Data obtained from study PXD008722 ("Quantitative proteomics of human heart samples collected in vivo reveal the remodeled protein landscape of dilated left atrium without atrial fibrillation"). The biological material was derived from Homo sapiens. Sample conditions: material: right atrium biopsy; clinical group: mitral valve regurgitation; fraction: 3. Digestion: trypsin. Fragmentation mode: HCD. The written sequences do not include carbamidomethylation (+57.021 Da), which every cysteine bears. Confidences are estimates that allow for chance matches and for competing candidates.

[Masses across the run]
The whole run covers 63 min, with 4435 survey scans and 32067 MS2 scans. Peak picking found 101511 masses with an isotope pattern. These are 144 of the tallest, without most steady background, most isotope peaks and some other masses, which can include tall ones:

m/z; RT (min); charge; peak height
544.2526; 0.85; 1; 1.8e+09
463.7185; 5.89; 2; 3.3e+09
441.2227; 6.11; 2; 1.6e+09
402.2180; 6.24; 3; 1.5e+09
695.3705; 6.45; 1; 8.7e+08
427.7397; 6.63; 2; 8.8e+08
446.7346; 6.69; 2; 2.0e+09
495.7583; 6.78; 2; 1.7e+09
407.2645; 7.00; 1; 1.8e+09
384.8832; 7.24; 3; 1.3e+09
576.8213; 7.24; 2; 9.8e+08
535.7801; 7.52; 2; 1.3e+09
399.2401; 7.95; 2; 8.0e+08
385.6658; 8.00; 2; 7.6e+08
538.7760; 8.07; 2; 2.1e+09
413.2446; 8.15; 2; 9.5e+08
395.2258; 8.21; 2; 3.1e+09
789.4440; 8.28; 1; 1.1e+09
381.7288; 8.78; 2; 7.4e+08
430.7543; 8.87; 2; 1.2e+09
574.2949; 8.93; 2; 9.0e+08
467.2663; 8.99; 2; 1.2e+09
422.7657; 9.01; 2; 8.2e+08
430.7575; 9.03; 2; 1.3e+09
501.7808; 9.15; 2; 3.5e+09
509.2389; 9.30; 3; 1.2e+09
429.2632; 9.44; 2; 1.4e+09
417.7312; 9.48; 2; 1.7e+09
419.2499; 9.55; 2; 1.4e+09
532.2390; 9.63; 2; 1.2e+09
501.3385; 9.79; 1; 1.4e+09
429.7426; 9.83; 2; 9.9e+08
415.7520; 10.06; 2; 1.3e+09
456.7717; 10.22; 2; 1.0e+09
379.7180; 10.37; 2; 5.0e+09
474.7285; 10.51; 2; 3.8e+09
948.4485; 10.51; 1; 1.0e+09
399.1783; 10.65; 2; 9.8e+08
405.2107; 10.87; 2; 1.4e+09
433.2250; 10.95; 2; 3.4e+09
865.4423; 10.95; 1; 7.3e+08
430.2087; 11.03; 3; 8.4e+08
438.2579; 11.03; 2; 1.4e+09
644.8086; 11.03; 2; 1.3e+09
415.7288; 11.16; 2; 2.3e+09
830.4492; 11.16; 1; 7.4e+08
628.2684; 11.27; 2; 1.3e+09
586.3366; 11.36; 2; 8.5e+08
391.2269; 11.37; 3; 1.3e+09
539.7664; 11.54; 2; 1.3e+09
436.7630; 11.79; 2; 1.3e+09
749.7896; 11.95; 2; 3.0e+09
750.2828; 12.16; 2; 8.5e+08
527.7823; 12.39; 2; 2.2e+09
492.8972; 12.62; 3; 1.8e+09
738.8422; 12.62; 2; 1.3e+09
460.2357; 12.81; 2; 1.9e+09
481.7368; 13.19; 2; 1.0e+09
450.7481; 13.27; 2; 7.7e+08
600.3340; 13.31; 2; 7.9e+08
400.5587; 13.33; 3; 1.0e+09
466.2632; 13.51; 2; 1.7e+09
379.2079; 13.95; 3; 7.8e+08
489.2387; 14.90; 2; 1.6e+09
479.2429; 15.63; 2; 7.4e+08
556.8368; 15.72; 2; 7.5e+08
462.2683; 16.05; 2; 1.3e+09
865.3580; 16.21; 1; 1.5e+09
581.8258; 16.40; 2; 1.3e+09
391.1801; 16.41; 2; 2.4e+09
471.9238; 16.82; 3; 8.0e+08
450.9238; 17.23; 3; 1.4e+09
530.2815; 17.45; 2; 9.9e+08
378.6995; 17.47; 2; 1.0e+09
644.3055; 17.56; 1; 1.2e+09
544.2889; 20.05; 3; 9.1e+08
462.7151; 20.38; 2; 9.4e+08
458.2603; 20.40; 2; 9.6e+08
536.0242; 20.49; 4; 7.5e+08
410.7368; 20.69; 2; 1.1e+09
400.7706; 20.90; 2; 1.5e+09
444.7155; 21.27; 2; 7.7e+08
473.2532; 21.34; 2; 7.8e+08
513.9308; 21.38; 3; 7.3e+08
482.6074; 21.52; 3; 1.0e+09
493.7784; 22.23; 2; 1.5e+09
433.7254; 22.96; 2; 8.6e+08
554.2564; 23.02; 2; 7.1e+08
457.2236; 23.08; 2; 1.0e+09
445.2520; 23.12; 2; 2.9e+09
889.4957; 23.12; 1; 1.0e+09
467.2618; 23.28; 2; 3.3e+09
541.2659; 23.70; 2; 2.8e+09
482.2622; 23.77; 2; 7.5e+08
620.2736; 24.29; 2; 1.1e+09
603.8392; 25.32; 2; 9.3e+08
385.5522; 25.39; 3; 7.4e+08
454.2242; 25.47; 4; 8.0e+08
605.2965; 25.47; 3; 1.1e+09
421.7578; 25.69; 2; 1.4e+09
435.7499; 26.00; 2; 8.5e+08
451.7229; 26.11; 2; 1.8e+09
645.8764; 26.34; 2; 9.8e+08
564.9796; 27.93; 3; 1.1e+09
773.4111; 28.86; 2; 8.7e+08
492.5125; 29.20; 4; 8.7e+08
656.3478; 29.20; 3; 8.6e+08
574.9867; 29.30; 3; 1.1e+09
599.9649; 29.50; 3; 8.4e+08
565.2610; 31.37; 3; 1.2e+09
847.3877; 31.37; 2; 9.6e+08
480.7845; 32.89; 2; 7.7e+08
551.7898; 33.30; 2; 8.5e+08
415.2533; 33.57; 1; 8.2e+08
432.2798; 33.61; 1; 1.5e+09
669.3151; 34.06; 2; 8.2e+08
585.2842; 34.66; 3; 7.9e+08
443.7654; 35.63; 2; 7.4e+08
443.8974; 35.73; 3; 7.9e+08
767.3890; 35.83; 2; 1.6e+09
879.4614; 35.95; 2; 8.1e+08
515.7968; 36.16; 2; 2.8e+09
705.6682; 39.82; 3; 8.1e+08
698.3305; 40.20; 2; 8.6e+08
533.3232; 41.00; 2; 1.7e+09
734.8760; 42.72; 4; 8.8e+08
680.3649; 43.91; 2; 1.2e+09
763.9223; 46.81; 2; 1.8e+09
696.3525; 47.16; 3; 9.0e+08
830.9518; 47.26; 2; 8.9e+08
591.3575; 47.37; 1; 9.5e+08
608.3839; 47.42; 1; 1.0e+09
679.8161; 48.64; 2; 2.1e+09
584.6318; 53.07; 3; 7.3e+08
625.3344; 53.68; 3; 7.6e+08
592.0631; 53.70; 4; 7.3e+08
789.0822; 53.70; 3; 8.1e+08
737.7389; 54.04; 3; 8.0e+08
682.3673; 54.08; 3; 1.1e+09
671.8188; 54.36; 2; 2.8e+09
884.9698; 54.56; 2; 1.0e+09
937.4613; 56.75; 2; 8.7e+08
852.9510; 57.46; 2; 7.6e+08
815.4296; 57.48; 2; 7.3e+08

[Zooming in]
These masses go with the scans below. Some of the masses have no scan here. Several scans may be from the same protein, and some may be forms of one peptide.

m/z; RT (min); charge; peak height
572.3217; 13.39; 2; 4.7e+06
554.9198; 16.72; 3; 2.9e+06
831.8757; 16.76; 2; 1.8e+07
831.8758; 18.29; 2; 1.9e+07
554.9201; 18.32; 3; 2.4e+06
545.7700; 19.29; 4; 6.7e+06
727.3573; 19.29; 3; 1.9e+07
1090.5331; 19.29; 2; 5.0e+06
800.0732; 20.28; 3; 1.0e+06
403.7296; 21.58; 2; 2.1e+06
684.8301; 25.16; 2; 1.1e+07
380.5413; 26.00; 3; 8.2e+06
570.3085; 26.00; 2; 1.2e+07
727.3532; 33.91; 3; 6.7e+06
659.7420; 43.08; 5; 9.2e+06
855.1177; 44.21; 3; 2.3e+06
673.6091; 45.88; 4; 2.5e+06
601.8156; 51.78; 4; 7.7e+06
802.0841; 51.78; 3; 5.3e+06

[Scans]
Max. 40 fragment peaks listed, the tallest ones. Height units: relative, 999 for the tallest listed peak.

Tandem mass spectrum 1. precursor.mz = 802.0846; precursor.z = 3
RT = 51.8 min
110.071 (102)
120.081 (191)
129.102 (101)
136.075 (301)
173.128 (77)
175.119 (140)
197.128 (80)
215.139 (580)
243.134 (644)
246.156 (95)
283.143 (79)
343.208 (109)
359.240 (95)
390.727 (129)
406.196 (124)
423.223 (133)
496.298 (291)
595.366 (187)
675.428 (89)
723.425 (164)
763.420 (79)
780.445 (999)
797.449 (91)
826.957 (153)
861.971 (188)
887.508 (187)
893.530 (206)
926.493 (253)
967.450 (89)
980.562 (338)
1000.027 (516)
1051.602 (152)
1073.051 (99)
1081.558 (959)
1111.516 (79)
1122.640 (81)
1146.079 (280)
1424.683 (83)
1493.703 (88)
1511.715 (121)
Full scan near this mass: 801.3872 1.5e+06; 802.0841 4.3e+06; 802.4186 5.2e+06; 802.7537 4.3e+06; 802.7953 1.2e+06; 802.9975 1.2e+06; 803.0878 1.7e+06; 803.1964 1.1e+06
Peaks accounted for: 780.445 = y7; 1081.558 = y19++; 243.134 = b2; 215.139 = a2; 1000.027 = y18++; 980.562 = y9; 136.075 = imm. Y; 496.298 = y4; 1146.079 = y20++; 926.493 = y17++; 893.530 = y8; 120.081 = imm. F; 861.971 = y16++; 595.366 = y5; 723.425 = y6; 1051.602 = y10; 175.119 = y1; 390.727 = y7++; 406.196 = b3; 1511.715 = b13; 110.071 = imm. H; 1073.051 = y19-NH3++; 359.240 = y3; 246.156 = y2; 797.449 = y15++; 967.450 = b7; 1493.703 = b13-H2O; 1424.683 = b12; 1122.640 = y11; 763.420 = y7-NH3
Sequence: LEYFEERPFAAASIGQVHLAR - 99%
Protein: Atypical kinase COQ8A, mitochondrial (COQ8A, Q8NI60)

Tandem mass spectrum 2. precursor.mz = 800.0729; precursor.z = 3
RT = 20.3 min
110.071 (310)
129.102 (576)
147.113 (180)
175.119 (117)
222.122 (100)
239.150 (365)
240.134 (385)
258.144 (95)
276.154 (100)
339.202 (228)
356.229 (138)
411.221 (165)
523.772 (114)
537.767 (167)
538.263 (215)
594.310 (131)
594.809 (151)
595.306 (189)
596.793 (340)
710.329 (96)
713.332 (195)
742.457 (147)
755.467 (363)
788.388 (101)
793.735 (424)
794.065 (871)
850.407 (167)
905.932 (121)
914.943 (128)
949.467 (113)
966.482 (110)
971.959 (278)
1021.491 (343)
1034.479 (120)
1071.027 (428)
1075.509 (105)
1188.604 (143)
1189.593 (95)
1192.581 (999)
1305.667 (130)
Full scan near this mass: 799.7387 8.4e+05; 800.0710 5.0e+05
Peaks accounted for: 1192.581 = y10; 794.065 = precursor-NH3+++; 129.102 = y1-H2O; 1071.027 = y18++; 793.735 = precursor-H2O+++; 240.134 = b2-NH3; 239.150 = b2-H2O; 1021.491 = y17++; 596.793 = y10++; 110.071 = imm. H; 971.959 = y16++; 339.202 = b3-NH3; 538.263 = b9-NH3++; 595.306 = y5; 147.113 = y1; 537.767 = b9-H2O++; 850.407 = y14++; 594.809 = b10-NH3++; 1188.604 = b10-NH3; 356.229 = b3; 594.310 = b10-H2O++; 1305.667 = y11; 905.932 = y15-NH3++; 949.467 = y8-NH3; 966.482 = y8; 1075.509 = b9-NH3; 276.154 = y2; 710.329 = y6; 258.144 = y2-H2O
Sequence: QKVVDQEQHLPEKQDTFAEK with an M+1 precursor - 99%
Protein: Intermembrane lipid transfer protein VPS13A (VPS13A, Q96RL7)

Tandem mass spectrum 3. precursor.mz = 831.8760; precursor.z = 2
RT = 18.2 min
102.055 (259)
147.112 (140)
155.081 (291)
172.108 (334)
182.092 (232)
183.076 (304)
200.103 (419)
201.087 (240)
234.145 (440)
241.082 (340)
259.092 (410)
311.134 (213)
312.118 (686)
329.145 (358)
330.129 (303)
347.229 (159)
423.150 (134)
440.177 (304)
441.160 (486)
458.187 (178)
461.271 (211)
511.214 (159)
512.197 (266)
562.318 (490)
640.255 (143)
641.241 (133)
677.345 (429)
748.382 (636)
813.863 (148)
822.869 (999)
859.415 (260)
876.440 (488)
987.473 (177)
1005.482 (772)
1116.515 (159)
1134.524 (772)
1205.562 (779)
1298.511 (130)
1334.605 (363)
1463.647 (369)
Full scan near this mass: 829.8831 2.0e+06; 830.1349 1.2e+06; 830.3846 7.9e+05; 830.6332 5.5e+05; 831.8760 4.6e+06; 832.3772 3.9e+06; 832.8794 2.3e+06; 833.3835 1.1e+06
Peaks accounted for: 822.869 = precursor-H2O++; 1205.562 = y11; 1005.482 = y9; 1134.524 = y10; 312.118 = b3-NH3; 748.382 = y7; 562.318 = y5; 876.440 = y8; 441.160 = b4-NH3; 234.145 = y2; 677.345 = y6; 200.103 = b2; 259.092 = int EE; 1463.647 = y13; 1334.605 = y12; 329.145 = b3; 241.082 = int EE-H2O; 172.108 = a2; 183.076 = b2-NH3; 440.177 = b4-H2O; 330.129 = int AEE; 512.197 = b5-NH3; 859.415 = y8-NH3; 102.055 = imm. E; 201.087 = int AE; 182.092 = b2-H2O; 311.134 = b3-H2O; 461.271 = y4; 458.187 = b4; 987.473 = y9-H2O; 347.229 = y3; 511.214 = b5-H2O; 1116.515 = y10-H2O; 640.255 = b6-H2O; 147.112 = y1; 641.241 = b6-NH3; 1298.511 = b12-H2O
Sequence: QAEEAEEQAN(deam)TNLSK - 99%
Protein: Myosin-6 (MYH6, P13533) (or a close relative)

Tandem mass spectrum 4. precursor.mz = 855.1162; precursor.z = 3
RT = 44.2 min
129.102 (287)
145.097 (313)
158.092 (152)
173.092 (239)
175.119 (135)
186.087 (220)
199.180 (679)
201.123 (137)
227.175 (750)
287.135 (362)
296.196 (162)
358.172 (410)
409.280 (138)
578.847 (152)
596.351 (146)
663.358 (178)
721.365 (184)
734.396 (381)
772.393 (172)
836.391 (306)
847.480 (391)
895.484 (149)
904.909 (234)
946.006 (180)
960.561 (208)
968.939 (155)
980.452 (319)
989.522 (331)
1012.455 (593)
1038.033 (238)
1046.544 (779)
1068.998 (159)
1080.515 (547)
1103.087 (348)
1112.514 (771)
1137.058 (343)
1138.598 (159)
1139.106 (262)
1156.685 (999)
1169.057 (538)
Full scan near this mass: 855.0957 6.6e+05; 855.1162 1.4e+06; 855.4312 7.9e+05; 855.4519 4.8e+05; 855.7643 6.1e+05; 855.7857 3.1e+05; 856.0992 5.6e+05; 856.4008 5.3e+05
Peaks accounted for: 1156.685 = y10; 1046.544 = y18++; 227.175 = int II; 199.180 = int II-CO; 358.172 = b4; 847.480 = y7; 734.396 = y6; 287.135 = b3; 1103.087 = y19++; 989.522 = y17++; 145.097 = a2; 129.102 = y1-H2O; 1139.106 = y20++ isotope; 173.092 = b2; 1038.033 = y18-NH3++; 186.087 = int AN; 960.561 = y8; 946.006 = y16++; 663.358 = y5; 1138.598 = y20++; 578.847 = y10++; 158.092 = int AN-CO; 895.484 = y15++
Sequence: TANALNSTNFDEKPVIIASCLRK with an M+1 precursor - 99%
Protein: ABC-type organic anion transporter ABCA8 (ABCA8, O94911)

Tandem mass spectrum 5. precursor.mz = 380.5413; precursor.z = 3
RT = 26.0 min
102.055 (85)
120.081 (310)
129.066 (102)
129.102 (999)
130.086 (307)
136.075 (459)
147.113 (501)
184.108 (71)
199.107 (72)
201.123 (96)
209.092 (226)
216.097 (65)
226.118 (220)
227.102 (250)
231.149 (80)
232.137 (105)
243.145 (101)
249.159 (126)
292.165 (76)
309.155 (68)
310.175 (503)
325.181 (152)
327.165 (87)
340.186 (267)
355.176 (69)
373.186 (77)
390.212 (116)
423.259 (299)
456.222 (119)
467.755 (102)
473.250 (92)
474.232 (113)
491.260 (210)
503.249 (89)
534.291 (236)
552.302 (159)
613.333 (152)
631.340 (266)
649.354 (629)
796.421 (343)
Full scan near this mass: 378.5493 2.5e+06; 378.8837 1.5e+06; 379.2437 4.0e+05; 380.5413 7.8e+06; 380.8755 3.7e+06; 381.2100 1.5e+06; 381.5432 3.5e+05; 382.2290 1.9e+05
Peaks accounted for: 129.102 = y1-H2O; 649.354 = y5; 310.175 = y2; 147.113 = y1; 136.075 = imm. Y; 796.421 = y6; 120.081 = imm. F; 130.086 = y1-NH3; 423.259 = y3; 340.186 = int PEL; 631.340 = y5-H2O; 227.102 = int PE; 534.291 = y4-H2O; 209.092 = int PE-H2O; 491.260 = b4; 552.302 = y4; 325.181 = y5++; 390.212 = int NKF; 474.232 = b4-NH3; 243.145 = int NK; 473.250 = b4-H2O; 503.249 = int PELY; 327.165 = b3-NH3; 102.055 = imm. E; 292.165 = y2-H2O; 199.107 = int PE-CO; 216.097 = b2
Sequence: TNKFPELYK - 99%
Protein: ABC-type organic anion transporter ABCA8 (ABCA8, O94911)

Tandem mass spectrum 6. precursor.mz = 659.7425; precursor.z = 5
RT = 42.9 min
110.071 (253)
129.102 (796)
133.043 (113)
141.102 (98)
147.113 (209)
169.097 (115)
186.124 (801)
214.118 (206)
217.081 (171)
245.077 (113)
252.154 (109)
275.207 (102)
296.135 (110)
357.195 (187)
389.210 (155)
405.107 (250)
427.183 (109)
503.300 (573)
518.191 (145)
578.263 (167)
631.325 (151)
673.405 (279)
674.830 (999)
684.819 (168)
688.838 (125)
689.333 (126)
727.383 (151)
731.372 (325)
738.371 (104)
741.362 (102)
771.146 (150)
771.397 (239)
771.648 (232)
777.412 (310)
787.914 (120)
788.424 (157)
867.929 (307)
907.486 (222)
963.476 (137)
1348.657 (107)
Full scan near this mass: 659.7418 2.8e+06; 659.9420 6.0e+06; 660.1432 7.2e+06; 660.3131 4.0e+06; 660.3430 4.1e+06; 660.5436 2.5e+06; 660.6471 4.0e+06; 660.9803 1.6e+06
Peaks accounted for: nothing assigned
Sequence: no confident match

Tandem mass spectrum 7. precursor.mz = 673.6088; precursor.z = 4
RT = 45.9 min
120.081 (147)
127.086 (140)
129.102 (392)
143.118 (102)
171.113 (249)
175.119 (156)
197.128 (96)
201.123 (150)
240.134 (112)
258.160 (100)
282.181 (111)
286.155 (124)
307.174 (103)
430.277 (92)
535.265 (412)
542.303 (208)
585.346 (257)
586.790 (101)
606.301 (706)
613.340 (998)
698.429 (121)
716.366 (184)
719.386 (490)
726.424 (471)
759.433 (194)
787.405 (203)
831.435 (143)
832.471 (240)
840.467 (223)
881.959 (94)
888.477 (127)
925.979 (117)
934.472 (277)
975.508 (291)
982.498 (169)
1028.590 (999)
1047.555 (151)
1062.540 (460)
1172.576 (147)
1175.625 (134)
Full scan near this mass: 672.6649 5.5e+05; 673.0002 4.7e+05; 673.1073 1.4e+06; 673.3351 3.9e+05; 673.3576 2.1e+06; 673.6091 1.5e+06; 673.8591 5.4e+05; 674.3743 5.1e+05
Peaks accounted for: 1028.590 = y9; 613.340 = b6; 606.301 = y5; 719.386 = y6; 726.424 = b7; 535.265 = y4; 585.346 = a6; 832.471 = y7; 840.467 = b8; 542.303 = b5; 982.498 = y17++; 175.119 = y1; 120.081 = b2-NH3++; 831.435 = y14++; 698.429 = a7; 307.174 = b6++; 197.128 = int PV; 881.959 = y15++
Sequence: VRTANALNSTNFDEKPVIIASCLR with an M+2 precursor - 99%
Protein: ABC-type organic anion transporter ABCA8 (ABCA8, O94911)

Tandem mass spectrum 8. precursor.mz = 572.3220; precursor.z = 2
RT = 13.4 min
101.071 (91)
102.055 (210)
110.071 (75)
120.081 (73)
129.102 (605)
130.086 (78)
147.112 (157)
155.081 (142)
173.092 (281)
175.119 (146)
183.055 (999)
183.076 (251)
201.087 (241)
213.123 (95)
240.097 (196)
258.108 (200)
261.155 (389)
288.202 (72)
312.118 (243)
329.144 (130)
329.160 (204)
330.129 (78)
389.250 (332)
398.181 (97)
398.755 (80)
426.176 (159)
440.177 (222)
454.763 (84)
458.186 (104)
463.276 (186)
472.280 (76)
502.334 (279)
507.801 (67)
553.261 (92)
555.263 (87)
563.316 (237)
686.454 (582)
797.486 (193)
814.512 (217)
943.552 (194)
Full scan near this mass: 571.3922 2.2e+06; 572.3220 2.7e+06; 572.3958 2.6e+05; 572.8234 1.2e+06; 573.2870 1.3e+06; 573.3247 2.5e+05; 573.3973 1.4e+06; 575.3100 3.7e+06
Peaks accounted for: 129.102 = y1-H2O; 686.454 = y7; 261.155 = y3; 389.250 = y4; 173.092 = a2; 502.334 = y5; 183.076 = b2-H2O; 312.118 = b3-H2O; 201.087 = b2; 563.316 = precursor-H2O++; 440.177 = b4-H2O; 814.512 = y8; 102.055 = a1; 258.108 = int EQ; 240.097 = int EQ-H2O; 943.552 = y9; 797.486 = y8-NH3; 463.276 = y9-H2O++; 147.112 = y1; 329.144 = int AEQ; 458.186 = b4; 553.261 = b5-H2O; 101.071 = imm. Q; 130.086 = y1-NH3; 330.129 = b3; 472.280 = y9++; 507.801 = y10++
Sequence: EAEQLALKGGK - 50%; alternatively EAEQIALKGGK - 50%
Protein: Myosin-6 (MYH6, P13533) (or a close relative)

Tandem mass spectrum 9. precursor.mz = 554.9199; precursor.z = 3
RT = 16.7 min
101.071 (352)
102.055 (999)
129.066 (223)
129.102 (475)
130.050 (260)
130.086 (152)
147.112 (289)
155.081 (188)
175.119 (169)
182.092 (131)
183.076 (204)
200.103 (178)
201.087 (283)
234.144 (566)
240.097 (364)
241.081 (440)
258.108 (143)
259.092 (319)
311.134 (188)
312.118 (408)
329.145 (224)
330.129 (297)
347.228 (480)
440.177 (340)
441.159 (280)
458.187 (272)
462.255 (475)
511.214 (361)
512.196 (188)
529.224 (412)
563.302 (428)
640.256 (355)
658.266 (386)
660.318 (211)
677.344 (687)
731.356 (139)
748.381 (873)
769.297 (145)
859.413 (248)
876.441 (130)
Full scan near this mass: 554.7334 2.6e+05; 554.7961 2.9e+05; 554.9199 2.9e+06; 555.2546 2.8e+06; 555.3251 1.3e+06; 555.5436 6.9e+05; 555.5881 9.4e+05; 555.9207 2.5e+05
Same neutral mass as scan 3, at another charge, but 2 min earlier. A modification may sit on another residue here, which would move the fragments between the two sites. The peaks in common include that scan's b3, b4, y1, y2, y3, y6, y7 and y8.
Peaks accounted for: 102.055 = imm. E; 748.381 = y7; 677.344 = y6; 234.144 = y2; 347.228 = y3; 462.255 = y4; 129.102 = y1-H2O; 241.081 = int EE-H2O; 563.302 = y5; 529.224 = b5; 312.118 = b3-NH3; 658.266 = b6; 240.097 = int EQ-H2O; 511.214 = b5-H2O; 640.256 = b6-H2O; 101.071 = a1; 440.177 = b4-H2O; 259.092 = int EE; 330.129 = int AEE; 147.112 = y1; 201.087 = int AE; 441.159 = b4-NH3; 458.187 = b4; 859.413 = y8-NH3; 329.145 = b3; 660.318 = y6-NH3; 183.076 = b2-NH3; 311.134 = b3-H2O; 512.196 = b5-NH3; 200.103 = b2; 130.086 = y1-NH3; 769.297 = b7-H2O; 258.108 = int EQ; 731.356 = y7-NH3; 182.092 = b2-H2O; 876.441 = y8
Sequence: QAEEAEEQANTN(deam)LSK - 99%
Protein: Myosin-6 (MYH6, P13533) (or a close relative)

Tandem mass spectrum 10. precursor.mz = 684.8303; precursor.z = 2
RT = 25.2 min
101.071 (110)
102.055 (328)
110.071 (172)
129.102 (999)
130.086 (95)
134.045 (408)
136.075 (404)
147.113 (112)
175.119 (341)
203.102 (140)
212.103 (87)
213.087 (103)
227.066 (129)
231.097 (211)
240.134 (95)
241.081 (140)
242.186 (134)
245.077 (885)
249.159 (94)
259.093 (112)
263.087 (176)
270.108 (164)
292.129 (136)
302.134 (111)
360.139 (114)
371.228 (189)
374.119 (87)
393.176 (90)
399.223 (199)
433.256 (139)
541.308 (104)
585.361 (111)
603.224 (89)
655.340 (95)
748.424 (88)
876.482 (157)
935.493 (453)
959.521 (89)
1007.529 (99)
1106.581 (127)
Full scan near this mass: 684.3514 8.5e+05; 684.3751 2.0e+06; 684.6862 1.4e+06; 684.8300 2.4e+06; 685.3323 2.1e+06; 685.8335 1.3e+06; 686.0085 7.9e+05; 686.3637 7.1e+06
Peaks accounted for: 245.077 = y2-H2O; 134.045 = y1; 136.075 = imm. Y; 102.055 = imm. E; 371.228 = b3; 263.087 = y2; 876.482 = b7; 242.186 = b2; 1106.581 = b9; 360.139 = int TEE; 585.361 = b5; 101.071 = imm. Q; 393.176 = int TYQ; 603.224 = y5-H2O; 959.521 = b8-H2O; 748.424 = b6; 374.119 = y3-H2O
Sequence: IKELTYQTEED - 99%
Protein: Myosin-6 (MYH6, P13533) (or a close relative)

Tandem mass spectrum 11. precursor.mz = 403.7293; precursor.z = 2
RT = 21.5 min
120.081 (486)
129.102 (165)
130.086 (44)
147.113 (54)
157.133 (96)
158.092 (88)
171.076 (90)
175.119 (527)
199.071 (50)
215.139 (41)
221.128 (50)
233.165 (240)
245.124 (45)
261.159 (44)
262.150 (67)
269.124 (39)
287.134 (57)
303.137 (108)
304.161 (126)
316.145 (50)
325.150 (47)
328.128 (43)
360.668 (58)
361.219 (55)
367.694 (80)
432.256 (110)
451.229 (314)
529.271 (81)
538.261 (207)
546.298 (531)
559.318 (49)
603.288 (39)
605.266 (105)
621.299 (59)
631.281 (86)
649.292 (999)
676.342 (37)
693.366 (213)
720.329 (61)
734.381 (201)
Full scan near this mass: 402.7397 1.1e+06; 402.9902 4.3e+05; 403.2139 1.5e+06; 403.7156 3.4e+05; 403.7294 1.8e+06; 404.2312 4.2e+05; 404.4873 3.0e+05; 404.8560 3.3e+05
Peaks accounted for: 546.298 = y5; 175.119 = y1; 120.081 = imm. F; 233.165 = a2; 693.366 = y6; 432.256 = y4; 158.092 = y1-NH3; 529.271 = y5-NH3; 262.150 = y2; 361.219 = y3; 245.124 = y2-NH3; 261.159 = b2; 676.342 = y6-NH3
Sequence: LFNAVSR - 99%
Protein: Transient receptor potential cation channel subfamily V member 2 (TRPV2, Q9Y5S1)

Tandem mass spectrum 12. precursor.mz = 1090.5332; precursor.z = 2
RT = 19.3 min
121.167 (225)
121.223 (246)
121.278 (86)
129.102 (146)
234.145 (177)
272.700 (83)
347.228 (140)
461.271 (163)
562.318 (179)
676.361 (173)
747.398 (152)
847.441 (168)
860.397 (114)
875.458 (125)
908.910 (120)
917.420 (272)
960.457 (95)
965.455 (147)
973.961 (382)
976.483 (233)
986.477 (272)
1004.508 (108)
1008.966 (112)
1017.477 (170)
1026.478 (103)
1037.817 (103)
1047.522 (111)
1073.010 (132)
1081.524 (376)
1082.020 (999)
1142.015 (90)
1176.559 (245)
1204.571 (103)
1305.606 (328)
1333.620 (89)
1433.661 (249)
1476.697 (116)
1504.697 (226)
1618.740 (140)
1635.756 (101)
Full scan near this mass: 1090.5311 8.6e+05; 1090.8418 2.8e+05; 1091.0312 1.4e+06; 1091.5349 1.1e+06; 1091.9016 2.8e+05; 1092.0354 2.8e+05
Against scan 3, this peptide measures about 517.31 Da heavier. The peaks in common include that scan's y2, y3, y4 and y5.
Peaks accounted for: 1082.020 = precursor-NH3++; 973.961 = b17++; 1081.524 = precursor-H2O++; 1305.606 = b11; 917.420 = b16++; 1433.661 = b12; 1176.559 = b10; 976.483 = b8; 1504.697 = b13; 562.318 = y5; 234.145 = y2; 676.361 = y6; 1017.477 = b18++; 847.441 = b7; 461.271 = y4; 747.398 = y7; 965.455 = b17-NH3++; 129.102 = y1-H2O; 347.228 = y3; 1618.740 = b14; 875.458 = y8; 908.910 = b16-NH3++; 1476.697 = a13; 860.397 = b15++; 1008.966 = b18-NH3++; 1047.522 = b9; 1204.571 = y11; 1333.620 = y12
Sequence: AYKRQAEEAEEQANTNLSK - 99%
Protein: Myosin-6 (MYH6, P13533) (or a close relative)

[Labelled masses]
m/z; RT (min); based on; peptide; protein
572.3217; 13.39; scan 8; EAEQLALKGGK (I or L uncertain); MYH6 (or a close relative)
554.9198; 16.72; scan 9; QAEEAEEQANTN(deam)LSK; MYH6 (or a close relative)
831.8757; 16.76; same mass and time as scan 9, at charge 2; QAEEAEEQANTN(deam)LSK; MYH6 (or a close relative)
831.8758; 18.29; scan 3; QAEEAEEQAN(deam)TNLSK; MYH6 (or a close relative)
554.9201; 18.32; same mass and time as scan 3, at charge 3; QAEEAEEQAN(deam)TNLSK; MYH6 (or a close relative)
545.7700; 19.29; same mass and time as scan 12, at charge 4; AYKRQAEEAEEQANTNLSK; MYH6 (or a close relative)
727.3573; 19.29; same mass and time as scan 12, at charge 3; AYKRQAEEAEEQANTNLSK; MYH6 (or a close relative)
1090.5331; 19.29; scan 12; AYKRQAEEAEEQANTNLSK; MYH6 (or a close relative)
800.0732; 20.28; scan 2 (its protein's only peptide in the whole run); QKVVDQEQHLPEKQDTFAEK with an M+1 precursor; VPS13A (rests on one peptide)
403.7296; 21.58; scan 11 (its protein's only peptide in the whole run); LFNAVSR; TRPV2 (rests on one peptide)
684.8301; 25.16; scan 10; IKELTYQTEED; MYH6 (or a close relative)
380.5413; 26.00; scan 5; TNKFPELYK; ABCA8
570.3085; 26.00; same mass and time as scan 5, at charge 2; TNKFPELYK; ABCA8
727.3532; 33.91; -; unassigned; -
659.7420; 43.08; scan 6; unassigned; -
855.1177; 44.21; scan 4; TANALNSTNFDEKPVIIASCLRK with an M+1 precursor; ABCA8
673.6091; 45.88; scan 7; VRTANALNSTNFDEKPVIIASCLR with an M+2 precursor; ABCA8
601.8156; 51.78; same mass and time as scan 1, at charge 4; LEYFEERPFAAASIGQVHLAR; COQ8A
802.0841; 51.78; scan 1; LEYFEERPFAAASIGQVHLAR; COQ8A

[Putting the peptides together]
- Scans 3, 8, 9, 10 and 12: 4 peptides of Myosin-6 (MYH6, P13533). These scans cover residues 1801-1811, 1849-1859 and 1879-1897 of its 1939 residues. Each could also come from a close relative.
- Scans 4, 5 and 7: 3 peptides of ABC-type organic anion transporter ABCA8 (ABCA8, O94911). These scans cover residues 755-763 and 1263-1287 of its 1621 residues.